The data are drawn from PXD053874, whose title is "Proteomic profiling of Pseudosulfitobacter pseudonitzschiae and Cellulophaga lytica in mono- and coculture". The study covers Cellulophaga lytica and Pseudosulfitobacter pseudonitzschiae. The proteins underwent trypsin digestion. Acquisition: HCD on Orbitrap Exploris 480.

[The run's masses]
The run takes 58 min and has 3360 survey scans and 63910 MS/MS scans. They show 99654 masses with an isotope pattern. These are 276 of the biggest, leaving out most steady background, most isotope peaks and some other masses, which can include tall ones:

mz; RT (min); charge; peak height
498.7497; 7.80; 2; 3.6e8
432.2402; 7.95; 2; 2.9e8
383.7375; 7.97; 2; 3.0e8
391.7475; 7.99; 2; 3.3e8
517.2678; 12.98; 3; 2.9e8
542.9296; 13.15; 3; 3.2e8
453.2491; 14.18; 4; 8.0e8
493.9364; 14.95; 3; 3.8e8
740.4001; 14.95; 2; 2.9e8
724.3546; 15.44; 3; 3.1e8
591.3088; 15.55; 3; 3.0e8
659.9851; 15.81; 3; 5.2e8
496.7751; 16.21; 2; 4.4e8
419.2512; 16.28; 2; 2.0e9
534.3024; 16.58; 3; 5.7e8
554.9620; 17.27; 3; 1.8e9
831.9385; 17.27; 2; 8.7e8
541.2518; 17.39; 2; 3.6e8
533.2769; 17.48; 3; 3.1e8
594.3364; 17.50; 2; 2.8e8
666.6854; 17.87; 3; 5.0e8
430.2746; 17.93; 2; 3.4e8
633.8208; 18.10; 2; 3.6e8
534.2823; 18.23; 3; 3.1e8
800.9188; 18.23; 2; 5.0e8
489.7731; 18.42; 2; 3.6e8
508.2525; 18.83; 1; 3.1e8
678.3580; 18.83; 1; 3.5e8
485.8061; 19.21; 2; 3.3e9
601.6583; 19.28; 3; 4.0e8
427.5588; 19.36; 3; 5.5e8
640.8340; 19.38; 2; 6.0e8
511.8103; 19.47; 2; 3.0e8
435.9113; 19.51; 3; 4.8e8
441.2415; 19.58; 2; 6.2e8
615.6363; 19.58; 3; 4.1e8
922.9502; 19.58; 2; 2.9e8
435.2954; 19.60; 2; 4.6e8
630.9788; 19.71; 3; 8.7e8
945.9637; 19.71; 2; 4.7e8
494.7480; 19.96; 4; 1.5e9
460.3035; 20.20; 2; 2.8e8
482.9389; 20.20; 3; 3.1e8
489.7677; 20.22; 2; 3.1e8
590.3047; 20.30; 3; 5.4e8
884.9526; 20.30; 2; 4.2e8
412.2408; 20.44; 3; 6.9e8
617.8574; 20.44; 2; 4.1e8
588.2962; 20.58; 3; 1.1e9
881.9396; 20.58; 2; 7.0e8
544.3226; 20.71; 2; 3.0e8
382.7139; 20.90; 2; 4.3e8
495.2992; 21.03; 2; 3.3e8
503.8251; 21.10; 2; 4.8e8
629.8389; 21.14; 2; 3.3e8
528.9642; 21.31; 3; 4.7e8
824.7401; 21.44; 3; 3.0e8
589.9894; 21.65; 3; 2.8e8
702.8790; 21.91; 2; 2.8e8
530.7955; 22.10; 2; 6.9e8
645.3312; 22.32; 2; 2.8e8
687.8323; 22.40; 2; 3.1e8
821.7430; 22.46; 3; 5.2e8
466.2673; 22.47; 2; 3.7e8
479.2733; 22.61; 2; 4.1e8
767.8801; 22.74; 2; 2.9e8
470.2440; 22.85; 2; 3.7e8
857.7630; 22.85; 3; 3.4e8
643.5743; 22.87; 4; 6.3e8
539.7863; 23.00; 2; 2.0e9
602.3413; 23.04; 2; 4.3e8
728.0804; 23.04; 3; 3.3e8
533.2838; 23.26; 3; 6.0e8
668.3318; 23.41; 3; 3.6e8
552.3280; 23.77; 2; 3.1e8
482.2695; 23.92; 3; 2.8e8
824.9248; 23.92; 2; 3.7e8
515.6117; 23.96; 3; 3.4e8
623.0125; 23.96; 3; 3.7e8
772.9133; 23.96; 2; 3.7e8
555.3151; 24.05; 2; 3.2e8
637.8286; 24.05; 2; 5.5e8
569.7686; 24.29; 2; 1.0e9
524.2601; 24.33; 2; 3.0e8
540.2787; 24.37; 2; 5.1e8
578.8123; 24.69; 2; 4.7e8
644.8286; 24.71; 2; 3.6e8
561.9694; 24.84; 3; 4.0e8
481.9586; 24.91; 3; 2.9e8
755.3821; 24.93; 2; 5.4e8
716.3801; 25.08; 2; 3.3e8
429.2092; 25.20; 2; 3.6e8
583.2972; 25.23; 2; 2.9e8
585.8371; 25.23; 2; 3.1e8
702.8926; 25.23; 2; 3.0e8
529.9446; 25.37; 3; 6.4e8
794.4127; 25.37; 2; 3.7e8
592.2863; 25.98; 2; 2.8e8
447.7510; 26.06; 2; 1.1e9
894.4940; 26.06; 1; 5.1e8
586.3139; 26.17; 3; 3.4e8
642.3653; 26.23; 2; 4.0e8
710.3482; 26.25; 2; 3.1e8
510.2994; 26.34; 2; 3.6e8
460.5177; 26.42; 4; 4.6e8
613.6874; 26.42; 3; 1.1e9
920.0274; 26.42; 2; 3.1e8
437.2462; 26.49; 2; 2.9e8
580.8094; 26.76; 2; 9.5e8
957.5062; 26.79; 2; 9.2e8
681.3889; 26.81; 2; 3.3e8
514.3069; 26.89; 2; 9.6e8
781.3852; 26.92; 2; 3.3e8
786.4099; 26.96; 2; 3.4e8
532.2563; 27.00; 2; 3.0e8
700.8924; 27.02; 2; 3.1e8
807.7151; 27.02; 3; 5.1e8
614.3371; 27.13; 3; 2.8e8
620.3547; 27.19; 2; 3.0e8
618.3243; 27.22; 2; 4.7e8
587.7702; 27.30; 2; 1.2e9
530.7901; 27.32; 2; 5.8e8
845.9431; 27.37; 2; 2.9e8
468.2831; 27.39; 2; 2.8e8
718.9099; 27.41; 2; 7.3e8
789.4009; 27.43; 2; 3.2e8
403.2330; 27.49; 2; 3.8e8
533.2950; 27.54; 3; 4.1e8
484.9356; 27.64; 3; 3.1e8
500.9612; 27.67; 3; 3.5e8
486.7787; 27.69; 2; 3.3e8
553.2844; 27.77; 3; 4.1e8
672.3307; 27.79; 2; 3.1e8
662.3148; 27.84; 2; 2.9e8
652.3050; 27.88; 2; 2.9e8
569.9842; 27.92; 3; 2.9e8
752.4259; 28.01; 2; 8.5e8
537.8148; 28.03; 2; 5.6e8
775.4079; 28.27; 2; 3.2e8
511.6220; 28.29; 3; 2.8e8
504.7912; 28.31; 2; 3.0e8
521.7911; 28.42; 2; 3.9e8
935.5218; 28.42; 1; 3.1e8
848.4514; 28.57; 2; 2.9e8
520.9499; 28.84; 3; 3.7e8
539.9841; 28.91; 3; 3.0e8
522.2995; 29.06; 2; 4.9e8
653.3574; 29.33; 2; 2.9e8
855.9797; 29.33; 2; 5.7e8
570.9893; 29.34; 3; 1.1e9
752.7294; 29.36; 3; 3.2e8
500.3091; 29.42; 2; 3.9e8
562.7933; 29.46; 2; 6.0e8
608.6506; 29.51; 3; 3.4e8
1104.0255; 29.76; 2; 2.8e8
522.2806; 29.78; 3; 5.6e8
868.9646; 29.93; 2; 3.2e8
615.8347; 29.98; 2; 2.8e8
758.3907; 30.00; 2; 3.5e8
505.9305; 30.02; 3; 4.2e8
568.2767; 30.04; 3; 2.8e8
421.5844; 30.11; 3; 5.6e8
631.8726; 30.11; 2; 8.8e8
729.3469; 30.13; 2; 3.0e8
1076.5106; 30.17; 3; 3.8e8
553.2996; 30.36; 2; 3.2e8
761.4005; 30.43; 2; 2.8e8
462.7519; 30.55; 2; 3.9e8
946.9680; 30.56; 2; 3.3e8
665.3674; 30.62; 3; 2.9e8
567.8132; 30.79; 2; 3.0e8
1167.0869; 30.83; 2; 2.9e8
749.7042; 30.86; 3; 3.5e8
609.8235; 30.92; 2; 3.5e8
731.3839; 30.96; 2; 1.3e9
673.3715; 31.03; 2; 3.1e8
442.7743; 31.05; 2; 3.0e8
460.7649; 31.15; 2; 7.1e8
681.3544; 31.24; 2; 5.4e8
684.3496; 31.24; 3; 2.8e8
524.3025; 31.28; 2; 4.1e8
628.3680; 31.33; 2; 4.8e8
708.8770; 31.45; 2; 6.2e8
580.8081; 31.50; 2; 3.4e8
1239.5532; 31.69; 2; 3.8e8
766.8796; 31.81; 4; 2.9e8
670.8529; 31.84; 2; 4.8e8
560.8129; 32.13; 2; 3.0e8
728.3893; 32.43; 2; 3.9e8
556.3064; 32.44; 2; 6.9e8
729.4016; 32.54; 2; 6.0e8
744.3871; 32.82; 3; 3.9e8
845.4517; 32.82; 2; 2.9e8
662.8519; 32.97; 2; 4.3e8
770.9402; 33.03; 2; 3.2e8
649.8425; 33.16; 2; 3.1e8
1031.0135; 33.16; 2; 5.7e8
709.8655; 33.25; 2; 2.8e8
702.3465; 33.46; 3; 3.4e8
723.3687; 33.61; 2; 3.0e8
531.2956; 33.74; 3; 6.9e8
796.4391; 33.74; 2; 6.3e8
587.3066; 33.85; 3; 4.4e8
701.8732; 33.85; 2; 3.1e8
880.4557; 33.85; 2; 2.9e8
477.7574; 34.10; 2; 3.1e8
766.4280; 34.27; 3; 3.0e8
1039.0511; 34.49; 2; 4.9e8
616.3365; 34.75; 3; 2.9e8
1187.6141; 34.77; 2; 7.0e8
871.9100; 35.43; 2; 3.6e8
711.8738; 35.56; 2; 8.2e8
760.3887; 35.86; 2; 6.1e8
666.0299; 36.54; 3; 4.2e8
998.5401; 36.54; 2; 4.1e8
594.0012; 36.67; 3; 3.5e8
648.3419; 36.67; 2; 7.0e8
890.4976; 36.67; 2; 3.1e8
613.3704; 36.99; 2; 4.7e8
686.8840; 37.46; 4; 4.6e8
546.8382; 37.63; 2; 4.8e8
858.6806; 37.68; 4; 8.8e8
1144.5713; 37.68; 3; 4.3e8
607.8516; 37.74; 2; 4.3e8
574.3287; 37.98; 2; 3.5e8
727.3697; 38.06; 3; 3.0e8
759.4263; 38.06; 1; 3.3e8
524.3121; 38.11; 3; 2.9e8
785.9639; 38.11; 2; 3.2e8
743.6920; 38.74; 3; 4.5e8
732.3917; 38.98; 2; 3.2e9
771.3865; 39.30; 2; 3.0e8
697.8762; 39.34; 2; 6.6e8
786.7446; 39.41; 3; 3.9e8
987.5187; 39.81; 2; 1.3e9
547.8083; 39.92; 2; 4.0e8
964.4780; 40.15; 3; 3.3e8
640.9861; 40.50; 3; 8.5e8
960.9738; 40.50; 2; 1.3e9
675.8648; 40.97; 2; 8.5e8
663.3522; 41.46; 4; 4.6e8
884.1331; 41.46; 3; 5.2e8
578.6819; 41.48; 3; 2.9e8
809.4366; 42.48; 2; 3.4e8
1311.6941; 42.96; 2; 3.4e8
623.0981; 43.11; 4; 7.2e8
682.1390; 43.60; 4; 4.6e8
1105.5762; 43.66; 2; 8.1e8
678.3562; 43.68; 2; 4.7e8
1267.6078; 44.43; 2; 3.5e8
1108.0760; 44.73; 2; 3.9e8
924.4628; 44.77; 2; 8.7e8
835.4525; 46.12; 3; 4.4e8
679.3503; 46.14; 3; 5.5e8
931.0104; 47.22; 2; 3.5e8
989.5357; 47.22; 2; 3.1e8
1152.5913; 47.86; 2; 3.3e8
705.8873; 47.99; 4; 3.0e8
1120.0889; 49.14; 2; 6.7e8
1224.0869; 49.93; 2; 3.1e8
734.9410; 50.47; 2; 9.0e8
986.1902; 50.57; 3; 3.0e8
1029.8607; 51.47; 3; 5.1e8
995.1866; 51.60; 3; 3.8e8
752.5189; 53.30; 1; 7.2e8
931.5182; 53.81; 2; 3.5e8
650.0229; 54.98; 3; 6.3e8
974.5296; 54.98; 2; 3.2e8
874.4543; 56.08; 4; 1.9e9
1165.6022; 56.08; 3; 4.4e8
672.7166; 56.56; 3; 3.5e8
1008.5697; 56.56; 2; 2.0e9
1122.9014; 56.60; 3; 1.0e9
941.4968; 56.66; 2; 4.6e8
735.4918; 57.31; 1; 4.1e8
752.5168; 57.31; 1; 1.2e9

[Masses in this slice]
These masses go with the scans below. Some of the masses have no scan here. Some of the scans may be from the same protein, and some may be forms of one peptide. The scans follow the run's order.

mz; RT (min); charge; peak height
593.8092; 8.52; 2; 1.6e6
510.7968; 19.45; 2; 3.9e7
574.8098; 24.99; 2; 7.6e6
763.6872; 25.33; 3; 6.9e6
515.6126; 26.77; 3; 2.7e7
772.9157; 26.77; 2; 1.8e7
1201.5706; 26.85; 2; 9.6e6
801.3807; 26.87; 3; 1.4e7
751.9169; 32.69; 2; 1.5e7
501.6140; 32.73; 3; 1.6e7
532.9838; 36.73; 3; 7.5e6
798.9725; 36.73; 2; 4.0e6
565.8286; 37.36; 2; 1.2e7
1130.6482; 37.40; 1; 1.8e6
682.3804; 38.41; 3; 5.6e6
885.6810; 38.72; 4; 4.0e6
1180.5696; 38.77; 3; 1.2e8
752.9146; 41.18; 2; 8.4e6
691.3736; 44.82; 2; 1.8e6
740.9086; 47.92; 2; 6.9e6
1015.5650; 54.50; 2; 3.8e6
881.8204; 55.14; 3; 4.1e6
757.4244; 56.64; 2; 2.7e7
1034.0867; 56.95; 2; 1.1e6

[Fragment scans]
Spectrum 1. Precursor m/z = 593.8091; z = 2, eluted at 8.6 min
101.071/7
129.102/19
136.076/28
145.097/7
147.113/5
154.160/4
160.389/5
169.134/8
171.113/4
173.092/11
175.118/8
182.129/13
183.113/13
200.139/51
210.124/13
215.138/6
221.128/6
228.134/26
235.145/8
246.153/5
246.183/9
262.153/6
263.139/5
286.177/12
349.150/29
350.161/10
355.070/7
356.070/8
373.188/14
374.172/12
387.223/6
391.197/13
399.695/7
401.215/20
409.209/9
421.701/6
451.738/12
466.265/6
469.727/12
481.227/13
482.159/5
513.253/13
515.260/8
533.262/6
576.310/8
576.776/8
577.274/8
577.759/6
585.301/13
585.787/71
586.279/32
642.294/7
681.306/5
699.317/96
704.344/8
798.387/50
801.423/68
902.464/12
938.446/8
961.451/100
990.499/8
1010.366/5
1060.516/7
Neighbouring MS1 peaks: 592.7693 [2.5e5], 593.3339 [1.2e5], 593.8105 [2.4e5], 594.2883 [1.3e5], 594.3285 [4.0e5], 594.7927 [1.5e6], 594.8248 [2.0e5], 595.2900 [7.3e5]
Likeliest peptide: unassigned

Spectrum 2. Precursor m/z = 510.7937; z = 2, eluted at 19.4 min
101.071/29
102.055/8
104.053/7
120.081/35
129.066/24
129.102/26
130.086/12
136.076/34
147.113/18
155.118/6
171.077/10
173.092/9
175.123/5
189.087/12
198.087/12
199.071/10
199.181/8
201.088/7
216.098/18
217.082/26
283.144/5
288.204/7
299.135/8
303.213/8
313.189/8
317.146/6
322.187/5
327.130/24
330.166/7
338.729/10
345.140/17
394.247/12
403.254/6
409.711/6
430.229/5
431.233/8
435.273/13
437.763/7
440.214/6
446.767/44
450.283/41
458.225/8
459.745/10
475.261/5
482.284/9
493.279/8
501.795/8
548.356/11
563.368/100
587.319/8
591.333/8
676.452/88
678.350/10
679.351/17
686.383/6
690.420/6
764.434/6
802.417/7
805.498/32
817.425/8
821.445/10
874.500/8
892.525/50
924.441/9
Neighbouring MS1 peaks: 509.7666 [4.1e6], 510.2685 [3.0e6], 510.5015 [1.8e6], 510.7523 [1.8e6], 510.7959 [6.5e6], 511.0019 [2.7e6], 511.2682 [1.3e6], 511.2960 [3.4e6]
Likeliest peptide: GASEIIFRK - good
Annotated peaks:
m/z 147.11: y1
m/z 303.21: y2
m/z 450.28: y3
m/z 563.37: y4
m/z 676.45: y5
m/z 338.73: y5^2
m/z 805.50: y6
m/z 403.25: y6^2
m/z 892.53: y7
m/z 446.77: y7^2
m/z 482.28: y8^2
m/z 129.07: b2
m/z 216.10: b3
m/z 345.14: b4
m/z 458.23: b5
m/z 129.10: y1-H2O
m/z 130.09: y1-NH3
m/z 394.25: y6-H2O^2
m/z 437.76: y7-H2O^2
m/z 198.09: b3-H2O
m/z 327.13: b4-H2O
m/z 440.21: b5-H2O
m/z 101.07: a2
m/z 317.15: a4
m/z 430.23: a5
m/z 501.80: p-H2O^2
m/z 189.09: int SE-CO
m/z 199.07: int SE-H2O
m/z 217.08: int SE
m/z 330.17: int SEI
m/z 102.06: imm E
m/z 120.08: imm F

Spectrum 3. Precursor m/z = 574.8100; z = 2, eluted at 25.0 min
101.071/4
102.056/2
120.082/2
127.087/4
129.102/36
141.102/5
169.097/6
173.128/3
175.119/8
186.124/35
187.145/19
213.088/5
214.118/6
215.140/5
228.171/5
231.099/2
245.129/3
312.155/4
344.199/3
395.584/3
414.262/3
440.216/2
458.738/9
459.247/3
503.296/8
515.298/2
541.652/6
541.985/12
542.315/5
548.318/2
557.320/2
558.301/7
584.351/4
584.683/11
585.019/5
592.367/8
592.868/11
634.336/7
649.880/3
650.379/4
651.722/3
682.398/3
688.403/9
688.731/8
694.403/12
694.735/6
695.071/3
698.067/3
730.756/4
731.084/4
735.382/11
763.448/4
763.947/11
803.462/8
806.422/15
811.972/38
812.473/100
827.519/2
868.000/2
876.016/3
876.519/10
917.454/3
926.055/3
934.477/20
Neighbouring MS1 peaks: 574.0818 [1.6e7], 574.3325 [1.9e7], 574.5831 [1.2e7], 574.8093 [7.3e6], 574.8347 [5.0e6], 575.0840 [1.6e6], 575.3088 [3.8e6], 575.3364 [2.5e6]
Likeliest peptide: TIQATMGSLAR - firm
Annotated peaks:
m/z 175.12: y1
m/z 503.30: y5
m/z 634.34: y6
m/z 735.38: y7
m/z 806.42: y8
m/z 934.48: y9
m/z 215.14: b2
m/z 917.45: y9-NH3
m/z 458.74: y9-H2O^2
m/z 187.15: a2
m/z 101.07: imm Q

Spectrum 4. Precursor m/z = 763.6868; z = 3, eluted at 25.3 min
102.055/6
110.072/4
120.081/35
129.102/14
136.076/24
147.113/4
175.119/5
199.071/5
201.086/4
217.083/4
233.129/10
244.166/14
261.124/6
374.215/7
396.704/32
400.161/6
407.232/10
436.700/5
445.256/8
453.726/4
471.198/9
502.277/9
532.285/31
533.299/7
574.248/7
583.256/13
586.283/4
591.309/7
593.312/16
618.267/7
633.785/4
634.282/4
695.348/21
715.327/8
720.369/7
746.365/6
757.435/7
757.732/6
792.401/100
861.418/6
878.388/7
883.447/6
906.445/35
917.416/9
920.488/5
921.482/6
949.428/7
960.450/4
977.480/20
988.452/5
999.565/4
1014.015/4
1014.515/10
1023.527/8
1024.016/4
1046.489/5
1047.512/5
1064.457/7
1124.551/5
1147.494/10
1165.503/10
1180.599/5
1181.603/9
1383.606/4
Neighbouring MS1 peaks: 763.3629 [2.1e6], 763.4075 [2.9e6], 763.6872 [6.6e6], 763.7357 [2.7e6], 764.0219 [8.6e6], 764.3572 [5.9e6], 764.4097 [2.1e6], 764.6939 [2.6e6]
Likeliest peptide: AEKEQEYADTFANPYSAAQR - firm
Annotated peaks:
m/z 175.12: y1
m/z 374.22: y3
m/z 445.26: y4
m/z 532.29: y5
m/z 695.35: y6
m/z 792.40: y7
m/z 396.70: y7^2
m/z 906.45: y8
m/z 453.73: y8^2
m/z 977.48: y9
m/z 1124.55: y10
m/z 201.09: b2
m/z 586.28: b5
m/z 715.33: b6
m/z 878.39: b7
m/z 949.43: b8
m/z 1064.46: b9
m/z 1165.50: b10
m/z 583.26: b10^2
m/z 1383.61: b12
m/z 960.45: y9-NH3
m/z 1147.49: b10-H2O
m/z 574.25: b10-H2O^2
m/z 199.07: int DT-H2O
m/z 217.08: int DT
m/z 233.13: int PY-CO
m/z 261.12: int PY
m/z 102.06: imm E
m/z 120.08: imm F
m/z 136.08: imm Y

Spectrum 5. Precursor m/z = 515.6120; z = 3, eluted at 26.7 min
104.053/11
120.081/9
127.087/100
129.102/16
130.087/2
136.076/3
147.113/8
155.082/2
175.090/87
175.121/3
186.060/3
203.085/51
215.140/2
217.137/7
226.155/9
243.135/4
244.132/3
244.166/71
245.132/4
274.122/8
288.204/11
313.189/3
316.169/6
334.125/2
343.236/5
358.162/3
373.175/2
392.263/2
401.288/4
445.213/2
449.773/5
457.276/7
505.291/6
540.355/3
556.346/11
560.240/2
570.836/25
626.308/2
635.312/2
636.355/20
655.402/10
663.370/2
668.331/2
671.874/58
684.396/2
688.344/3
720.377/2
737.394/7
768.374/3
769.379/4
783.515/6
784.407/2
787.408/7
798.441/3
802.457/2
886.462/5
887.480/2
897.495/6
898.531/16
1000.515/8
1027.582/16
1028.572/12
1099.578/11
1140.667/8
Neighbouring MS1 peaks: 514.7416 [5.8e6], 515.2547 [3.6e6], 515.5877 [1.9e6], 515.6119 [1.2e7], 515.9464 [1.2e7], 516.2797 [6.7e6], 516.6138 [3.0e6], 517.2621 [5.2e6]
Likeliest peptide: AMAMLEDKVVNVPK - firm
Annotated peaks:
m/z 147.11: y1
m/z 244.17: y2
m/z 343.24: y3
m/z 457.28: y4
m/z 556.35: y5
m/z 783.52: y7
m/z 392.26: y7^2
m/z 898.53: y8
m/z 449.77: y8^2
m/z 1027.58: y9
m/z 1140.67: y10
m/z 570.84: y10^2
m/z 636.36: y11^2
m/z 671.87: y12^2
m/z 737.39: y13^2
m/z 203.09: b2
m/z 274.12: b3
m/z 129.10: y1-H2O
m/z 130.09: y1-NH3
m/z 226.16: y2-H2O
m/z 505.29: y9-H2O^2
m/z 663.37: y12-NH3^2
m/z 175.09: a2
m/z 215.14: int LE-CO
m/z 217.14: int ML-CO
m/z 243.14: int LE
m/z 245.13: int ML
m/z 313.19: int VVN
m/z 316.17: int AML
m/z 334.13: int MAM
m/z 358.16: int LED
m/z 445.21: int AMLE
m/z 104.05: imm M

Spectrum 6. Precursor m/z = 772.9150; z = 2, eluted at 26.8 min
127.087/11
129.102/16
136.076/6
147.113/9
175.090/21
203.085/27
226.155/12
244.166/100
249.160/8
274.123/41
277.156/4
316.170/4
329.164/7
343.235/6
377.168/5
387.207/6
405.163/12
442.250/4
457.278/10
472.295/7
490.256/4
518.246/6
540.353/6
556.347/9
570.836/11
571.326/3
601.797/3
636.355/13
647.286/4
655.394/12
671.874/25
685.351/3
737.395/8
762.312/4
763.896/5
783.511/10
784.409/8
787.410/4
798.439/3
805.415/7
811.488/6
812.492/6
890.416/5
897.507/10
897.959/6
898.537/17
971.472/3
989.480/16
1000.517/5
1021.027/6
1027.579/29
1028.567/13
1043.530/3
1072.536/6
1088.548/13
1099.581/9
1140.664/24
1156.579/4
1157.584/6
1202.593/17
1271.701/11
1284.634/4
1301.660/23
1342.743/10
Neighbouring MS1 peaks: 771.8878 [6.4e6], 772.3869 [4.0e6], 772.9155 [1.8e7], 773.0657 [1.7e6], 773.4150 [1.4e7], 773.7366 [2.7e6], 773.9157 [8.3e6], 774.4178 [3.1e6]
The same neutral mass as scan 5, at another charge and at about the same time. The peaks in common include scan 5's y7, y8, y9, y10, y10^2, y11^2, y12^2 and y13^2.
Likeliest peptide: AMAMLEDKVVNVPK - firm
Annotated peaks:
m/z 147.11: y1
m/z 244.17: y2
m/z 343.24: y3
m/z 457.28: y4
m/z 556.35: y5
m/z 783.51: y7
m/z 898.54: y8
m/z 1027.58: y9
m/z 1140.66: y10
m/z 570.84: y10^2
m/z 1271.70: y11
m/z 636.36: y11^2
m/z 1342.74: y12
m/z 671.87: y12^2
m/z 737.40: y13^2
m/z 203.09: b2
m/z 274.12: b3
m/z 405.16: b4
m/z 518.25: b5
m/z 647.29: b6
m/z 762.31: b7
m/z 890.42: b8
m/z 989.48: b9
m/z 1088.55: b10
m/z 1202.59: b11
m/z 601.80: b11^2
m/z 1301.66: b12
m/z 129.10: y1-H2O
m/z 226.16: y2-H2O
m/z 971.47: b9-H2O
m/z 1284.63: b12-NH3
m/z 175.09: a2
m/z 377.17: a4
m/z 490.26: a5
m/z 316.17: int AML

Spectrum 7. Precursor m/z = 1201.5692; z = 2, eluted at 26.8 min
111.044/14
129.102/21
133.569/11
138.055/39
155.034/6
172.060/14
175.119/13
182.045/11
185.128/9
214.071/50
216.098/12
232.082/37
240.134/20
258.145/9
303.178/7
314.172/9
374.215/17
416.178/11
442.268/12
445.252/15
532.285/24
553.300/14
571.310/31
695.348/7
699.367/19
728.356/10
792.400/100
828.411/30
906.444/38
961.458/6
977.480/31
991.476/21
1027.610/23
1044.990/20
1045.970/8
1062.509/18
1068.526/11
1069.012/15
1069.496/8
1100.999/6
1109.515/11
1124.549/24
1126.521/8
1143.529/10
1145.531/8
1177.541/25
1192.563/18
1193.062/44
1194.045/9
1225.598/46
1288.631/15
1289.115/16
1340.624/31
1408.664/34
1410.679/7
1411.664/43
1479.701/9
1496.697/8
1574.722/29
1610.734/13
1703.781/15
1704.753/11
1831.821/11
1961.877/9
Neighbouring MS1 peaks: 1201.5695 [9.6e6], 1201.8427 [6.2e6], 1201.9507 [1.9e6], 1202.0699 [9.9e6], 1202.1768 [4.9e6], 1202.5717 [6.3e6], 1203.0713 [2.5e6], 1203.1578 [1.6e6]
Relative to scan 4, this peptide measures about 113.09 Da heavier. Shared peaks include that scan's y3, y4, y5, y6, y7, y8, y9 and y10. Shifted by that mass: that scan's b2 to 314.17 (b3 here), b5 to 699.37 (b6 here), b6 to 828.41 (b7 here), b7 to 991.48 (b8 here), b8 to 1062.51 (b9 here).
Likeliest peptide: LAEKEQEYADTFANPYSAAQR - firm
Annotated peaks:
m/z 175.12: y1
m/z 303.18: y2
m/z 374.22: y3
m/z 445.25: y4
m/z 532.29: y5
m/z 695.35: y6
m/z 792.40: y7
m/z 906.44: y8
m/z 977.48: y9
m/z 1124.55: y10
m/z 1225.60: y11
m/z 1340.62: y12
m/z 1411.66: y13
m/z 1574.72: y14
m/z 1703.78: y15
m/z 1831.82: y16
m/z 1044.99: y18^2
m/z 1109.52: y19^2
m/z 185.13: b2
m/z 314.17: b3
m/z 442.27: b4
m/z 571.31: b5
m/z 699.37: b6
m/z 828.41: b7
m/z 991.48: b8
m/z 1062.51: b9
m/z 1177.54: b10
m/z 1496.70: b13
m/z 1610.73: b14
m/z 1101.00: y19-NH3^2
m/z 553.30: b5-H2O
m/z 1192.56: p-H2O^2
m/z 1193.06: p-NH3^2
m/z 240.13: int EK-H2O
m/z 258.15: int EK

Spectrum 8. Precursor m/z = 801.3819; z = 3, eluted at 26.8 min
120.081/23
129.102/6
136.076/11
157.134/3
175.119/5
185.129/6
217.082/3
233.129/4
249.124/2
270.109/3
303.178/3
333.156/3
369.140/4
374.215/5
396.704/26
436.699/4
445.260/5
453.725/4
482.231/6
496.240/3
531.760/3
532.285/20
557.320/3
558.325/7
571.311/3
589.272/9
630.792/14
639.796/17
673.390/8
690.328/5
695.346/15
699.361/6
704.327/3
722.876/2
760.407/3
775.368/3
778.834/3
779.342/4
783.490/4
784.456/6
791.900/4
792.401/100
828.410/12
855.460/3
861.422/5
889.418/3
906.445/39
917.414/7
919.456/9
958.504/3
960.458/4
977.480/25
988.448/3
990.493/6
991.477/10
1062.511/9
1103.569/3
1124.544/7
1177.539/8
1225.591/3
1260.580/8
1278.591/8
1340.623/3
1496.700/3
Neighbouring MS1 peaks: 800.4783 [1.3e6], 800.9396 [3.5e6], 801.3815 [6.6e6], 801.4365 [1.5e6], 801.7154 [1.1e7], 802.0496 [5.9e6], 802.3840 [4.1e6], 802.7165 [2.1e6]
Same neutral mass as scan 7, at another charge and at about the same time. Recurring here: that scan's y5, y6, y7, y8, y9, y10, y11 and y12.
Likeliest peptide: LAEKEQEYADTFANPYSAAQR - firm
Annotated peaks:
m/z 175.12: y1
m/z 303.18: y2
m/z 374.22: y3
m/z 532.29: y5
m/z 695.35: y6
m/z 792.40: y7
m/z 396.70: y7^2
m/z 906.45: y8
m/z 453.73: y8^2
m/z 977.48: y9
m/z 1124.54: y10
m/z 1225.59: y11
m/z 1340.62: y12
m/z 185.13: b2
m/z 571.31: b5
m/z 828.41: b7
m/z 991.48: b8
m/z 496.24: b8^2
m/z 1062.51: b9
m/z 531.76: b9^2
m/z 1177.54: b10
m/z 589.27: b10^2
m/z 1278.59: b11
m/z 639.80: b11^2
m/z 1496.70: b13
m/z 775.37: y7-NH3
m/z 889.42: y8-NH3
m/z 960.46: y9-NH3
m/z 1260.58: b11-H2O
m/z 630.79: b11-H2O^2
m/z 704.33: b12-H2O^2
m/z 157.13: a2
m/z 217.08: int DT
m/z 249.12: int TF
m/z 333.16: int FAN
m/z 120.08: imm F
m/z 136.08: imm Y

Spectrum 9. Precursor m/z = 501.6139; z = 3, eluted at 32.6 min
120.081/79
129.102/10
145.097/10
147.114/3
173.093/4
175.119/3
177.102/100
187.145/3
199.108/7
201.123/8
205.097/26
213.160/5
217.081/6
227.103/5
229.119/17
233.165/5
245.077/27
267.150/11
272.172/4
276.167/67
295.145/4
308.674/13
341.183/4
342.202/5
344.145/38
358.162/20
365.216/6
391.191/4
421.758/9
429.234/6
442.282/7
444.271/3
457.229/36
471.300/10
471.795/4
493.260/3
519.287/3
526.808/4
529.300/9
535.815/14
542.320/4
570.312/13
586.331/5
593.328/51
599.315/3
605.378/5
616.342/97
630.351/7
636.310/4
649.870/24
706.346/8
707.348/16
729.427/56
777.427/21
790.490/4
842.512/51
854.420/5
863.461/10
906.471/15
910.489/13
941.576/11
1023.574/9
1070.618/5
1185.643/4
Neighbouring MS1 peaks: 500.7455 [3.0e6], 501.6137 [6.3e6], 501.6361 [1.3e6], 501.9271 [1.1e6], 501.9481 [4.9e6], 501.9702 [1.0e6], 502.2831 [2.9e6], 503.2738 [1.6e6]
Likeliest peptide: GFIDEVILPKDTR - firm
Annotated peaks:
m/z 175.12: y1
m/z 276.17: y2
m/z 391.19: y3
m/z 519.29: y4
m/z 616.34: y5
m/z 308.67: y5^2
m/z 729.43: y6
m/z 365.22: y6^2
m/z 842.51: y7
m/z 421.76: y7^2
m/z 941.58: y8
m/z 1070.62: y9
m/z 535.82: y9^2
m/z 1185.64: y10
m/z 593.33: y10^2
m/z 649.87: y11^2
m/z 205.10: b2
m/z 599.32: y5-NH3
m/z 526.81: y9-H2O^2
m/z 177.10: a2
m/z 201.12: int ID-CO
m/z 213.16: int VI
m/z 217.08: int DT
m/z 229.12: int ID
m/z 245.08: int DE
m/z 341.18: int PKD
m/z 342.20: int EVI
m/z 344.15: int DEV
m/z 358.16: int IDE
m/z 457.23: int IDEV
m/z 120.08: imm F

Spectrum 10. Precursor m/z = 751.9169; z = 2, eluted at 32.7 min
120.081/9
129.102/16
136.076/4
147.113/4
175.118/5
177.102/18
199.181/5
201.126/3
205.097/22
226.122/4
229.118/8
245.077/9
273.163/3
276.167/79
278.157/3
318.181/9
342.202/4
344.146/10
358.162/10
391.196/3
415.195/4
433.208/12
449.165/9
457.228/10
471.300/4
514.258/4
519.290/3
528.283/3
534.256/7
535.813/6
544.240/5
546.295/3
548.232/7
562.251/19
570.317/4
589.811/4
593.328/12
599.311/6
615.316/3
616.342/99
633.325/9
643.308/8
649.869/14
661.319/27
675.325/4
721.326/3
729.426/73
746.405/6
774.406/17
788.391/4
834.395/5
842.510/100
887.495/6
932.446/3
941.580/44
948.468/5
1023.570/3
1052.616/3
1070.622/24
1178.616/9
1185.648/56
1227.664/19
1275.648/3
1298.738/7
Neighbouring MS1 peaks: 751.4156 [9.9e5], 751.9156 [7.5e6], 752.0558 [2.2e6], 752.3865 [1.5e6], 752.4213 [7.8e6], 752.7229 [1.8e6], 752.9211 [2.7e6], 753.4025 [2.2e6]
Same neutral mass as scan 9, in a different charge state and at about the same time. Recurring here: scan 9's y6, y7, y8, y9, y9^2, y10, y10^2 and y11^2.
Likeliest peptide: GFIDEVILPKDTR - firm
Annotated peaks:
m/z 175.12: y1
m/z 276.17: y2
m/z 391.20: y3
m/z 519.29: y4
m/z 616.34: y5
m/z 729.43: y6
m/z 842.51: y7
m/z 941.58: y8
m/z 1070.62: y9
m/z 535.81: y9^2
m/z 1185.65: y10
m/z 593.33: y10^2
m/z 1298.74: y11
m/z 649.87: y11^2
m/z 205.10: b2
m/z 318.18: b3
m/z 433.21: b4
m/z 562.25: b5
m/z 661.32: b6
m/z 774.41: b7
m/z 887.50: b8
m/z 1227.66: b11
m/z 599.31: y5-NH3
m/z 1052.62: y9-H2O
m/z 415.20: b4-H2O
m/z 544.24: b5-H2O
m/z 643.31: b6-H2O
m/z 177.10: a2
m/z 534.26: a5
m/z 633.33: a6
m/z 746.41: a7
m/z 201.13: int ID-CO
m/z 229.12: int ID
m/z 245.08: int DE
m/z 342.20: int EVI
m/z 344.15: int DEV
m/z 358.16: int IDE
m/z 457.23: int IDEV
m/z 120.08: imm F

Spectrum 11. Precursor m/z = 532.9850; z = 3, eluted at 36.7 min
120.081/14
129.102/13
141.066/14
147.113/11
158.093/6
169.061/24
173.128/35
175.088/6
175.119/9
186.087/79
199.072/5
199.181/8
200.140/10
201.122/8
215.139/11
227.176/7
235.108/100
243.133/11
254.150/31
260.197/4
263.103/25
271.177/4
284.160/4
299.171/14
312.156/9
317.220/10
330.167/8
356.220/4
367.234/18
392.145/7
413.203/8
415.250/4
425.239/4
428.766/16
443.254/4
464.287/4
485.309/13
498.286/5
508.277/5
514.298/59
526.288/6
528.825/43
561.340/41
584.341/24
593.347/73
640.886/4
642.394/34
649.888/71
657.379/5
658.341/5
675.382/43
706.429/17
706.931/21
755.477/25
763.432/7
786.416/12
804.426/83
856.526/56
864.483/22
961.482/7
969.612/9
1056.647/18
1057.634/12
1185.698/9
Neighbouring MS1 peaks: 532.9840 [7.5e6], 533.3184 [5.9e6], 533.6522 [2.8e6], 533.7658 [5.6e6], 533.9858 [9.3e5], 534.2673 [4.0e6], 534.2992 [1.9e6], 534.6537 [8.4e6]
Likeliest peptide: ANILESITLKPLER - firm
Annotated peaks:
m/z 175.12: y1
m/z 514.30: y4
m/z 642.39: y5
m/z 755.48: y6
m/z 856.53: y7
m/z 428.77: y7^2
m/z 969.61: y8
m/z 485.31: y8^2
m/z 1056.65: y9
m/z 528.83: y9^2
m/z 593.35: y10^2
m/z 649.89: y11^2
m/z 706.43: y12^2
m/z 186.09: b2
m/z 299.17: b3
m/z 584.34: y10-H2O^2
m/z 640.89: y11-H2O^2
m/z 169.06: b2-NH3
m/z 158.09: a2
m/z 271.18: a3
m/z 173.13: int SI-CO
m/z 199.18: int IL-CO
m/z 201.12: int SI
m/z 215.14: int IT
m/z 227.18: int IL
m/z 243.13: int LE
m/z 312.16: int LES-H2O
m/z 330.17: int LES
m/z 356.22: int ILE
m/z 706.93: y12^2+i
Likely interfering peptide: DFENPFGIK, 2+, precursor 533.77. Ions: y1 147.11, y2 260.20, b2 263.10, y3 317.22, b3 392.15, y4 464.29, y5 561.34, y6 675.38, y7 804.43

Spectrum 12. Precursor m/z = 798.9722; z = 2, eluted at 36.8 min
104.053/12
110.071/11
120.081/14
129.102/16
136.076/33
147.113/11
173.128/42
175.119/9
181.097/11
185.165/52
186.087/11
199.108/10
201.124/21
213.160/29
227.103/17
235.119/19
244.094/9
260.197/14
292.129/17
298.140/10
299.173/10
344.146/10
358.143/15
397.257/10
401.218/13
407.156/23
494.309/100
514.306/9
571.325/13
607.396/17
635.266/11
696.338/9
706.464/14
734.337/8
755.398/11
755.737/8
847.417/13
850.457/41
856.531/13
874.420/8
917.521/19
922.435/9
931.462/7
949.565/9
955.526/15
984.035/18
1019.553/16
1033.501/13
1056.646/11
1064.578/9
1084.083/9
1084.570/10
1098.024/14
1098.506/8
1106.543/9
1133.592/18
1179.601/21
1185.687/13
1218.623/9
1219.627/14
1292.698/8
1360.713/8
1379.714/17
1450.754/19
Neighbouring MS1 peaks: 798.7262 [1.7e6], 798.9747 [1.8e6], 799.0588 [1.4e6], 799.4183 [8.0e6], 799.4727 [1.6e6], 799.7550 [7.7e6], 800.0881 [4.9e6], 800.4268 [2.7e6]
The same neutral mass as scan 11, in a different charge state and at about the same time. Recurring here: that scan's b2, b3, y1, y4, y7 and y9.
Likeliest peptide: ANILESITLKPLER - good
Annotated peaks:
m/z 175.12: y1
m/z 514.31: y4
m/z 856.53: y7
m/z 1056.65: y9
m/z 1185.69: y10
m/z 186.09: b2
m/z 299.17: b3

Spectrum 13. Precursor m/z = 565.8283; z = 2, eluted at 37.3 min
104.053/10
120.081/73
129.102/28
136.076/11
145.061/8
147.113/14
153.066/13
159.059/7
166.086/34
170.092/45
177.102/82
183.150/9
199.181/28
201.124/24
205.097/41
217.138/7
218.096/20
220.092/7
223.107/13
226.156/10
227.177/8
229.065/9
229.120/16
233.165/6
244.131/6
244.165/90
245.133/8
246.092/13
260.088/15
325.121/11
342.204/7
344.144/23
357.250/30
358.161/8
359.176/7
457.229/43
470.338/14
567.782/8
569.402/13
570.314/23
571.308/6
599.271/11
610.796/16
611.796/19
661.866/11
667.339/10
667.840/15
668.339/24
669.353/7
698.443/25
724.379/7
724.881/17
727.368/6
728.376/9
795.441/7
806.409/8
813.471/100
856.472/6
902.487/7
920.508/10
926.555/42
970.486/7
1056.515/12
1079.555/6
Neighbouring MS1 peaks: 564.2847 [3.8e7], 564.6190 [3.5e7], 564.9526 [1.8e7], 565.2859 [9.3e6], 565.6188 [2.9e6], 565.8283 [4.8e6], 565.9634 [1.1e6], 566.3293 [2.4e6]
Against scan 10, the neutral mass is about 372.18 Da lighter. Shared peaks include scan 10's b2. Moved by the same mass: scan 10's y4 to 147.11 (y1 here), y5 to 244.17 (y2 here), y6 to 357.25 (y3 here), y7 to 470.34 (y4 here), y8 to 569.40 (y5 here).
Likeliest peptide: GFIDEVILPK - firm
Annotated peaks:
m/z 147.11: y1
m/z 244.17: y2
m/z 357.25: y3
m/z 470.34: y4
m/z 569.40: y5
m/z 698.44: y6
m/z 813.47: y7
m/z 926.56: y8
m/z 205.10: b2
m/z 129.10: y1-H2O
m/z 226.16: y2-H2O
m/z 177.10: a2
m/z 199.18: int IL-CO
m/z 201.12: int ID-CO
m/z 227.18: int IL
m/z 229.12: int ID
m/z 342.20: int EVI
m/z 344.14: int DEV
m/z 358.16: int IDE
m/z 457.23: int IDEV
m/z 120.08: imm F

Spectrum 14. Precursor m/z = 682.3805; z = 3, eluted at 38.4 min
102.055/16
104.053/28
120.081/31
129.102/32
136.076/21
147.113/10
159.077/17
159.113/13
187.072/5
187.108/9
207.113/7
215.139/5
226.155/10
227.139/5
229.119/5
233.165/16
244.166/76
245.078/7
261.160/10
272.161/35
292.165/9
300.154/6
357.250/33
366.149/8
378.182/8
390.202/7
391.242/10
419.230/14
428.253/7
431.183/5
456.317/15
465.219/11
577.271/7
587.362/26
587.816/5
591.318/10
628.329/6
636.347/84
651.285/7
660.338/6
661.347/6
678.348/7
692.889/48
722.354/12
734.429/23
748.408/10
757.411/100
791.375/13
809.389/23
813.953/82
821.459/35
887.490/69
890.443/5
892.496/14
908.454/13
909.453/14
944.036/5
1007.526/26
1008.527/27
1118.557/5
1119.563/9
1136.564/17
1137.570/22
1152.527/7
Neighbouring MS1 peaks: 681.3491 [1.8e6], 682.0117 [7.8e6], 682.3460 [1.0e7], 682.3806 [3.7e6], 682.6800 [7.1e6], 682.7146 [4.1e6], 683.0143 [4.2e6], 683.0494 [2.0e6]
Likeliest peptide: TGLFIELPVGYEAQVRPR - good
Annotated peaks:
m/z 587.82: y10^2
m/z 636.35: y11^2
m/z 692.89: y12^2
m/z 757.41: y13^2
m/z 813.95: y14^2
m/z 944.04: y16^2
m/z 159.08: b2
m/z 272.16: b3
m/z 419.23: b4
m/z 887.49: b16^2
m/z 748.41: y13-H2O^2
m/z 244.17: a3
m/z 233.17: int LF-CO
m/z 261.16: int LF
m/z 390.20: int FIE
m/z 102.06: imm E
m/z 120.08: imm F
m/z 136.08: imm Y
Likely interfering peptide: YKEGLMSVEDASFMVLPK, 3+, precursor 682.01. Ions: y1 147.11, b2 292.17, y3 357.25, y4 456.32, y5 587.36, b5 591.32, b6 722.35, y6 734.43, b7 809.39, y7 821.46, y8 892.50, b8 908.45, y9 1007.53, y10 1136.56, b10 1152.53

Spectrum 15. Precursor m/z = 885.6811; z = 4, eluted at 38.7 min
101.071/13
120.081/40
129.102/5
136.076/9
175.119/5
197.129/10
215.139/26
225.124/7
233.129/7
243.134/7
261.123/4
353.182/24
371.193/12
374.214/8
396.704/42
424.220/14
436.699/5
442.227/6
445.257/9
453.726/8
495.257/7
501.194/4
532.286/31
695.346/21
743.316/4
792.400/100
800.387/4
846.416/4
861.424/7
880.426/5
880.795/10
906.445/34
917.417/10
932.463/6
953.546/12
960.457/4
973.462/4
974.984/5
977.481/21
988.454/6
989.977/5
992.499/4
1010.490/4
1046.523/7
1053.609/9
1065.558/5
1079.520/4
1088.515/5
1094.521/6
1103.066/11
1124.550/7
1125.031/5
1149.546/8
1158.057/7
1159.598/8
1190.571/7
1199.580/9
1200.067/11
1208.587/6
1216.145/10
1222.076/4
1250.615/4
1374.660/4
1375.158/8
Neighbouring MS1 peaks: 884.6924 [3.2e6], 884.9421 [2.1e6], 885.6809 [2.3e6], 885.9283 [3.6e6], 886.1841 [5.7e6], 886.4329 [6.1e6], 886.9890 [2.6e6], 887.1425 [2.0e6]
Compared with scan 8, the neutral mass is about 1137.57 Da heavier. The peaks in common include scan 8's y5, y6, y7, y7^2, y8, y8^2, y9 and y10. Moved by the same mass, divided by the ion's charge: scan 8's b10^2 to 1158.06 (b21^2 here), b11^2 to 1208.59 (b22^2 here).
Likeliest peptide: EIQAADDPVAKLAEKEQEYADTFANPYSAAQR - good
Annotated peaks:
m/z 175.12: y1
m/z 374.21: y3
m/z 445.26: y4
m/z 532.29: y5
m/z 695.35: y6
m/z 792.40: y7
m/z 396.70: y7^2
m/z 906.45: y8
m/z 453.73: y8^2
m/z 977.48: y9
m/z 1124.55: y10
m/z 243.13: b2
m/z 371.19: b3
m/z 442.23: b4
m/z 743.32: b7
m/z 1010.49: b10
m/z 1158.06: b21^2
m/z 1208.59: b22^2
m/z 1374.66: b25^2
m/z 960.46: y9-NH3
m/z 225.12: b2-H2O
m/z 353.18: b3-H2O
m/z 424.22: b4-H2O
m/z 495.26: b5-H2O
m/z 974.98: b18-NH3^2
m/z 1149.55: b21-NH3^2
m/z 1199.58: b22-H2O^2
m/z 1200.07: b22-NH3^2
m/z 215.14: a2
m/z 197.13: int PV
m/z 233.13: int PY-CO
m/z 261.12: int PY
m/z 101.07: imm Q
m/z 120.08: imm F
m/z 136.08: imm Y
m/z 1375.16: b25^2+i

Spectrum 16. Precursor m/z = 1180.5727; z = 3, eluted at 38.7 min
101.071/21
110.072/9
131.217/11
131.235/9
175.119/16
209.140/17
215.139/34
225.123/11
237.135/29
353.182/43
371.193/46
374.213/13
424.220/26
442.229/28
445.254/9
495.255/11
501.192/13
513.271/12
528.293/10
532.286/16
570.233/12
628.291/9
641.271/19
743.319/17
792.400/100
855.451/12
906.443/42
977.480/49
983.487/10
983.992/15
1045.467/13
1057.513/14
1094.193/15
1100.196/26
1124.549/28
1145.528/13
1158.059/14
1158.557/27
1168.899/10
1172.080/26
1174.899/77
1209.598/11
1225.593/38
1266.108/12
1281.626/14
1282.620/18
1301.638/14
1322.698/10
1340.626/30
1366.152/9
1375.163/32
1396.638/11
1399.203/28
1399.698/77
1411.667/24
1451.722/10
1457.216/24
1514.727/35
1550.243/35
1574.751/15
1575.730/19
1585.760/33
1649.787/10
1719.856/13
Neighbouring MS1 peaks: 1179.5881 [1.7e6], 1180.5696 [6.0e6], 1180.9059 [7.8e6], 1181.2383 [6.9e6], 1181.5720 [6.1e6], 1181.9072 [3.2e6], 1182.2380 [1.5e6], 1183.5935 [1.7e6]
The same neutral mass as scan 15, in a different charge state and at about the same time. Shared peaks include scan 15's y1, y3, y4, y5, y7, y8, y9 and y10.
Likeliest peptide: EIQAADDPVAKLAEKEQEYADTFANPYSAAQR - firm
Annotated peaks:
m/z 175.12: y1
m/z 374.21: y3
m/z 445.25: y4
m/z 532.29: y5
m/z 792.40: y7
m/z 906.44: y8
m/z 977.48: y9
m/z 1124.55: y10
m/z 1225.59: y11
m/z 1340.63: y12
m/z 1411.67: y13
m/z 1399.20: y25^2
m/z 371.19: b3
m/z 442.23: b4
m/z 513.27: b5
m/z 628.29: b6
m/z 743.32: b7
m/z 1322.70: b13
m/z 1451.72: b14
m/z 983.49: b18^2
m/z 1158.06: b21^2
m/z 225.12: b2-H2O
m/z 353.18: b3-H2O
m/z 424.22: b4-H2O
m/z 495.26: b5-H2O
m/z 1366.15: b25-NH3^2
m/z 215.14: a2
m/z 1174.90: p-NH3^3
m/z 101.07: imm Q
m/z 983.99: b18^2+i
m/z 1158.56: b21^2+i
m/z 1399.70: y25^2+i

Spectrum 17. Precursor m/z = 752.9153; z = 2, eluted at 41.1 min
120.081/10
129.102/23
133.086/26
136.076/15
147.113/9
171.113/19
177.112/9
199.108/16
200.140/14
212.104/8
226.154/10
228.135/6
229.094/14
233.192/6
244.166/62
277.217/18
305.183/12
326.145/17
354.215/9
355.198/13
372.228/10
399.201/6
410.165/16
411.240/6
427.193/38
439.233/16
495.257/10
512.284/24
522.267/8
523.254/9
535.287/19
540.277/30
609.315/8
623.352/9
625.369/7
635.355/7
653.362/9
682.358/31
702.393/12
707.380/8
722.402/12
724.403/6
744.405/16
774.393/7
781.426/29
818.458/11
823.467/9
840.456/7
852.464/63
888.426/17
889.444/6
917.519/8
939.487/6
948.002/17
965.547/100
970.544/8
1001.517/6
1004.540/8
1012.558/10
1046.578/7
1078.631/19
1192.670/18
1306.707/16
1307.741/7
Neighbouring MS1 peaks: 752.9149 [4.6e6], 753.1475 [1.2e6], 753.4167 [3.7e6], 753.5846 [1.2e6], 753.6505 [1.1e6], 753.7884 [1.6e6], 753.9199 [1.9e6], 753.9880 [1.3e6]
Likeliest peptide: TPNNILAVFYQPK - firm
Annotated peaks:
m/z 147.11: y1
m/z 244.17: y2
m/z 372.23: y3
m/z 535.29: y4
m/z 682.36: y5
m/z 781.43: y6
m/z 852.46: y7
m/z 965.55: y8
m/z 1078.63: y9
m/z 1192.67: y10
m/z 1306.71: y11
m/z 702.39: y12^2
m/z 199.11: b2
m/z 427.19: b4
m/z 540.28: b5
m/z 653.36: b6
m/z 724.40: b7
m/z 823.47: b8
m/z 970.54: b9
m/z 129.10: y1-H2O
m/z 226.15: y2-H2O
m/z 354.22: y3-H2O
m/z 355.20: y3-NH3
m/z 410.17: b4-NH3
m/z 522.27: b5-H2O
m/z 523.25: b5-NH3
m/z 635.36: b6-H2O
m/z 707.38: b7-NH3
m/z 171.11: a2
m/z 399.20: a4
m/z 512.28: a5
m/z 625.37: a6
m/z 744.41: p-NH3^2
m/z 200.14: int NI-CO
m/z 212.10: int PN
m/z 228.14: int NI
m/z 229.09: int NN
m/z 326.15: int PNN
m/z 439.23: int PNNI
m/z 623.35: int PNNILA
m/z 120.08: imm F
m/z 136.08: imm Y

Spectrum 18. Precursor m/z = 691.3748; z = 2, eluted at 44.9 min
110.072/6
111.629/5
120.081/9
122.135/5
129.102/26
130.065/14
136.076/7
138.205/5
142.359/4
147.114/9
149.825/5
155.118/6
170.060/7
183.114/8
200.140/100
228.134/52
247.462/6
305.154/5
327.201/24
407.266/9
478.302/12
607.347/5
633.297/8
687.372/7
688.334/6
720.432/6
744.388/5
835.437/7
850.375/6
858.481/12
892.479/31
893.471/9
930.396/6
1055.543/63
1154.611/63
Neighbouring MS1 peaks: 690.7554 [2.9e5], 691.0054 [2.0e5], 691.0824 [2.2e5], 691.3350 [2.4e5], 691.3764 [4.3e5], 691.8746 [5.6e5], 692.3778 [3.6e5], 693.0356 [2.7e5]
Likeliest peptide: NIVYGDLEAFLK - firm
Annotated peaks:
m/z 147.11: y1
m/z 407.27: y3
m/z 478.30: y4
m/z 607.35: y5
m/z 720.43: y6
m/z 892.48: y8
m/z 1055.54: y9
m/z 1154.61: y10
m/z 228.13: b2
m/z 327.20: b3
m/z 129.10: y1-H2O
m/z 200.14: a2
m/z 120.08: imm F
m/z 136.08: imm Y

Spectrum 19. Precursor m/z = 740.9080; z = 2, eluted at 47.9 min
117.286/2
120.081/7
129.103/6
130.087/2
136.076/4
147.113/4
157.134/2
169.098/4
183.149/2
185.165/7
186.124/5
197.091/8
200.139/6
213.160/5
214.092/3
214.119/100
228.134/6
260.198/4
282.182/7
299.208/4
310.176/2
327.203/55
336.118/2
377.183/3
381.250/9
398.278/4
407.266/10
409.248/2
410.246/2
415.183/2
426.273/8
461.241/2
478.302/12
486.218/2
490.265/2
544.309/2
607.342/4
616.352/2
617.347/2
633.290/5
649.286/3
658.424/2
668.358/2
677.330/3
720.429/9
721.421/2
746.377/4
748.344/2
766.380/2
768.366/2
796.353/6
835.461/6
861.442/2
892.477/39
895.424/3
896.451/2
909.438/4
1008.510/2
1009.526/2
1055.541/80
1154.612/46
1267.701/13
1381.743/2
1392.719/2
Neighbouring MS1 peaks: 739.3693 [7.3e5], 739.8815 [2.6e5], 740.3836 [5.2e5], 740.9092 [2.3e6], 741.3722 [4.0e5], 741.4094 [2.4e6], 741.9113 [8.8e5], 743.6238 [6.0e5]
Relative to scan 18, this peptide measures about 99.07 Da heavier. The peaks in common include scan 18's y1, y3, y4, y5, y6, y8, y9 and y10. Shifted by that mass: scan 18's b2 to 327.20 (b3 here), b3 to 426.27 (b4 here).
Likeliest peptide: VNIVYGDLEAFLK - firm
Annotated peaks:
m/z 147.11: y1
m/z 260.20: y2
m/z 407.27: y3
m/z 478.30: y4
m/z 607.34: y5
m/z 720.43: y6
m/z 835.46: y7
m/z 892.48: y8
m/z 1055.54: y9
m/z 1154.61: y10
m/z 1267.70: y11
m/z 1381.74: y12
m/z 214.12: b2
m/z 327.20: b3
m/z 426.27: b4
m/z 129.10: y1-H2O
m/z 130.09: y1-NH3
m/z 197.09: b2-NH3
m/z 310.18: b3-NH3
m/z 409.25: b4-NH3
m/z 186.12: a2
m/z 299.21: a3
m/z 398.28: a4
m/z 185.17: int IV-CO
m/z 200.14: int NI-CO
m/z 213.16: int IV
m/z 228.13: int NI
m/z 336.12: int YGD
m/z 415.18: int GDLE
m/z 461.24: int LEAF
m/z 490.27: int NIVY
m/z 120.08: imm F
m/z 136.08: imm Y

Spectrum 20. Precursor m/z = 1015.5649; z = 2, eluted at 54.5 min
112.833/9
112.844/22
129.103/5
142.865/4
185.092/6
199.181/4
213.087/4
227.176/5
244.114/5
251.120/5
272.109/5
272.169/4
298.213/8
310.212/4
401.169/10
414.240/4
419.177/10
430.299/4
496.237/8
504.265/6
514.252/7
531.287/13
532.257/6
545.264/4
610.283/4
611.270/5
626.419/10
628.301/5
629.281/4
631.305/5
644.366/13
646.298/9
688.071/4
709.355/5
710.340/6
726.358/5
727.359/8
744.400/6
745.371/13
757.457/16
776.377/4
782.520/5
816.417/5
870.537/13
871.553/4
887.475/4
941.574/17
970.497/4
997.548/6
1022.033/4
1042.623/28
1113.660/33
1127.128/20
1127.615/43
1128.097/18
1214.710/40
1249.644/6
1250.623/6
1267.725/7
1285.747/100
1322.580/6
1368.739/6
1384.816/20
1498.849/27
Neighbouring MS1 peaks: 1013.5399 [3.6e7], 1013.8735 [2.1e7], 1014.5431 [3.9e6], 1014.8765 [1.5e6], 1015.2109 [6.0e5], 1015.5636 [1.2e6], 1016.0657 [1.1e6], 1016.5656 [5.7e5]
Likeliest peptide: TTESLNVATATAILLNEIR - firm
Annotated peaks:
m/z 531.29: y4
m/z 644.37: y5
m/z 757.46: y6
m/z 870.54: y7
m/z 941.57: y8
m/z 1042.62: y9
m/z 1113.66: y10
m/z 1214.71: y11
m/z 1285.75: y12
m/z 1384.82: y13
m/z 1498.85: y14
m/z 419.18: b4
m/z 532.26: b5
m/z 646.30: b6
m/z 745.37: b7
m/z 816.42: b8
m/z 1267.73: y12-H2O
m/z 185.09: b2-H2O
m/z 401.17: b4-H2O
m/z 514.25: b5-H2O
m/z 628.30: b6-H2O
m/z 629.28: b6-NH3
m/z 727.36: b7-H2O
m/z 1368.74: b14-H2O
m/z 504.27: a5
m/z 199.18: int IL-CO
m/z 227.18: int IL
m/z 298.21: int AIL

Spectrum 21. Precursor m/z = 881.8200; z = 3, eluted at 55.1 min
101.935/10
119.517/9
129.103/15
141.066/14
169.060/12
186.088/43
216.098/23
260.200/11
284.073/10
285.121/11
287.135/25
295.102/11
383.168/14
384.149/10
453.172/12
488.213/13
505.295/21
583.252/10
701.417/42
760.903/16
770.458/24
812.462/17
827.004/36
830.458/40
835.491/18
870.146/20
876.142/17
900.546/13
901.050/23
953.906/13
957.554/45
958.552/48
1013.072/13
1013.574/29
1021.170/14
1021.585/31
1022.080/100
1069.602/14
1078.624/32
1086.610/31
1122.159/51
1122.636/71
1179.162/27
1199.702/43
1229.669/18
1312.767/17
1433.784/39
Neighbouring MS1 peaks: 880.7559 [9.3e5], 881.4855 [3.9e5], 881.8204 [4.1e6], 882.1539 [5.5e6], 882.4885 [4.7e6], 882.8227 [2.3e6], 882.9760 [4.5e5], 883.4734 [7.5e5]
Likeliest peptide: ANTNSIENFINLILQKEPVSSALK - firm
Annotated peaks:
m/z 260.20: y2
m/z 505.30: y5
m/z 701.42: y7
m/z 830.46: y8
m/z 958.55: y9
m/z 1086.61: y10
m/z 1199.70: y11
m/z 1312.77: y12
m/z 770.46: y14^2
m/z 827.00: y15^2
m/z 900.55: y16^2
m/z 957.55: y17^2
m/z 1022.08: y18^2
m/z 1078.62: y19^2
m/z 1179.16: y21^2
m/z 1229.67: y22^2
m/z 186.09: b2
m/z 287.14: b3
m/z 488.21: b5
m/z 129.10: y1-H2O
m/z 812.46: y8-H2O
m/z 1069.60: y10-NH3
m/z 1013.07: y18-H2O^2
m/z 1013.57: y18-NH3^2
m/z 169.06: b2-NH3
m/z 383.17: b4-H2O
m/z 384.15: b4-NH3
m/z 876.14: p-NH3^3
m/z 216.10: int NT
m/z 901.05: y16^2+i

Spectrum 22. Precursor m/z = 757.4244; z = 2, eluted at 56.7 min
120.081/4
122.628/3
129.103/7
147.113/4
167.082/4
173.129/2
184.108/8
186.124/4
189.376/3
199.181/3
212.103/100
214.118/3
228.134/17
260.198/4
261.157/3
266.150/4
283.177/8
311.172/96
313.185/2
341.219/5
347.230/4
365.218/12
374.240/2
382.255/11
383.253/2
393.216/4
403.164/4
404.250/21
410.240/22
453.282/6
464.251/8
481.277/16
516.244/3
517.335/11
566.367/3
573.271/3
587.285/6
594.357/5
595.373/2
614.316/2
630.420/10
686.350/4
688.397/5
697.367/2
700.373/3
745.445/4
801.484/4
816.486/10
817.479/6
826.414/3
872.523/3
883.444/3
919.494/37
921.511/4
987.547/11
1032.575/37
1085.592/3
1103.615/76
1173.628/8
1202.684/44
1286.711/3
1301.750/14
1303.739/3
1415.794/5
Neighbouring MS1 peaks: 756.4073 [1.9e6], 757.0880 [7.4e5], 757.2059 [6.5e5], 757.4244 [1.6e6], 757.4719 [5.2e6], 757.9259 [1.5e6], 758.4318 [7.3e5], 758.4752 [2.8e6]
Likeliest peptide: INLWDAISNLINK - good
Annotated peaks:
m/z 147.11: y1
m/z 261.16: y2
m/z 374.24: y3
m/z 688.40: y6
m/z 801.48: y7
m/z 872.52: y8
m/z 987.55: y9
m/z 1173.63: y10
m/z 1286.71: y11
m/z 228.13: b2
m/z 341.22: b3
m/z 129.10: y1-H2O

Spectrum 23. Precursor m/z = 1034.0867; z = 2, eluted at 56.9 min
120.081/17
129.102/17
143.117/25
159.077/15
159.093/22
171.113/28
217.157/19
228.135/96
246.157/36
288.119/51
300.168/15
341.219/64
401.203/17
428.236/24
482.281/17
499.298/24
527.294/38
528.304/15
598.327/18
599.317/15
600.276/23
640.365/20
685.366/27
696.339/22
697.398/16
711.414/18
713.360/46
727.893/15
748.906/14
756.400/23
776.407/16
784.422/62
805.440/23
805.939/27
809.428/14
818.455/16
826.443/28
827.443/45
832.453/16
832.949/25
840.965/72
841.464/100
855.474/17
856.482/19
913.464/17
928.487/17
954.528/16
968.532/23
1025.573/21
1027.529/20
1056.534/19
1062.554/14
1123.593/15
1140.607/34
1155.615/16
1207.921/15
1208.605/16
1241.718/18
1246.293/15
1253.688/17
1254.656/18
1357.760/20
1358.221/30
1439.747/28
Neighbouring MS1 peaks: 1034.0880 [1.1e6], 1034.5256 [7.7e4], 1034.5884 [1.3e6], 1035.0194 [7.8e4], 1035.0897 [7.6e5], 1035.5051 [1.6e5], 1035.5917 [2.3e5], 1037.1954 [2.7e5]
Compared with scan 22, the neutral mass is about 553.32 Da heavier. Recurring here: that scan's b2 and b3. Shifted by that mass: that scan's y6 to 1241.72 (y12 here).
Likeliest peptide: INLWDAISNLINKNAVAVV - firm
Annotated peaks:
m/z 217.16: y2
m/z 1241.72: y12
m/z 228.14: b2
m/z 341.22: b3
m/z 527.29: b4
m/z 713.36: b6
m/z 826.44: b7
m/z 913.46: b8
m/z 1027.53: b9
m/z 1140.61: b10
m/z 1253.69: b11
m/z 805.44: b14^2
m/z 840.97: b15^2
m/z 855.47: y16-NH3^2
m/z 968.53: y18-H2O^2
m/z 696.34: b6-NH3
m/z 809.43: b7-NH3
m/z 1123.59: b10-NH3
m/z 832.45: b15-NH3^2
m/z 685.37: a6
m/z 1025.57: p-NH3^2
m/z 159.09: imm W
m/z 805.94: b14^2+i
m/z 832.95: b15-NH3^2+i
m/z 841.46: b15^2+i

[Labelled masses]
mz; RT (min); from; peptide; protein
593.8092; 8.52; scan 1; unlabelled; -
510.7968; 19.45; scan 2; GASEIIFRK; Propionyl-CoA carboxylase beta chain (F0RHH2)
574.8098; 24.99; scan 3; TIQATMGSLAR; tRNA/rRNA methyltransferase (SpoU) (F0RB81)
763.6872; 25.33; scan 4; AEKEQEYADTFANPYSAAQR; Propionyl-CoA carboxylase beta chain (F0RHH2)
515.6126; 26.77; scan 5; AMAMLEDKVVNVPK; Propionyl-CoA carboxylase beta chain (F0RHH2)
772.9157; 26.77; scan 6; AMAMLEDKVVNVPK; Propionyl-CoA carboxylase beta chain (F0RHH2)
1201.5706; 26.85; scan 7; LAEKEQEYADTFANPYSAAQR; Propionyl-CoA carboxylase beta chain (F0RHH2)
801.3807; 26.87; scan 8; LAEKEQEYADTFANPYSAAQR; Propionyl-CoA carboxylase beta chain (F0RHH2)
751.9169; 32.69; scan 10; GFIDEVILPKDTR; Propionyl-CoA carboxylase beta chain (F0RHH2)
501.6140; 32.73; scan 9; GFIDEVILPKDTR; Propionyl-CoA carboxylase beta chain (F0RHH2)
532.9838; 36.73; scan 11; ANILESITLKPLER; dut
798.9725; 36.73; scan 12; ANILESITLKPLER; dut
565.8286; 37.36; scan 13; GFIDEVILPK; Propionyl-CoA carboxylase beta chain (F0RHH2)
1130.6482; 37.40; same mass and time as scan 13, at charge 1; GFIDEVILPK; Propionyl-CoA carboxylase beta chain (F0RHH2)
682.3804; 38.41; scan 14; TGLFIELPVGYEAQVRPR; dut
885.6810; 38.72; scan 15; EIQAADDPVAKLAEKEQEYADTFANPYSAAQR; Propionyl-CoA carboxylase beta chain (F0RHH2)
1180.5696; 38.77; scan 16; EIQAADDPVAKLAEKEQEYADTFANPYSAAQR; Propionyl-CoA carboxylase beta chain (F0RHH2)
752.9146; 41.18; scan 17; TPNNILAVFYQPK; tRNA/rRNA methyltransferase (SpoU) (F0RB81)
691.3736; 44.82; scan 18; NIVYGDLEAFLK; tRNA/rRNA methyltransferase (SpoU) (F0RB81)
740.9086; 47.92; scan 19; VNIVYGDLEAFLK; tRNA/rRNA methyltransferase (SpoU) (F0RB81)
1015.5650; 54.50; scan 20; TTESLNVATATAILLNEIR; tRNA/rRNA methyltransferase (SpoU) (F0RB81)
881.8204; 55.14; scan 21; ANTNSIENFINLILQKEPVSSALK; Heme oxygenase (F0RD16)
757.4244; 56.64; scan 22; INLWDAISNLINK; Heme oxygenase (F0RD16)
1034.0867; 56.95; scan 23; INLWDAISNLINKNAVAVV; Heme oxygenase (F0RD16)

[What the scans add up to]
- Scans 2, 4, 5, 6, 7, 8, 9, 10, 13, 15 and 16: 7 peptides of Propionyl-CoA carboxylase beta chain (Celly_2421, F0RHH2). These scans cover residues 435-488 and 494-507 of its 515 residues.
- Scans 3, 17, 18, 19 and 20: 5 peptides of tRNA/rRNA methyltransferase (SpoU) (Celly_0648, F0RB81). These scans cover residues 77-89, 140-163 and 221-239 of its 241 residues.
- Scans 11, 12 and 14: 2 peptides of Deoxyuridine 5'-triphosphate nucleotidohydrolase (dut, F0RHV9). These scans cover residues 28-41 and 46-63 of its 144 residues.
- Scans 21, 22 and 23: 3 peptides of Heme oxygenase (Celly_0871, F0RD16). These scans cover residues 118-141 and 250-268 of its 268 residues.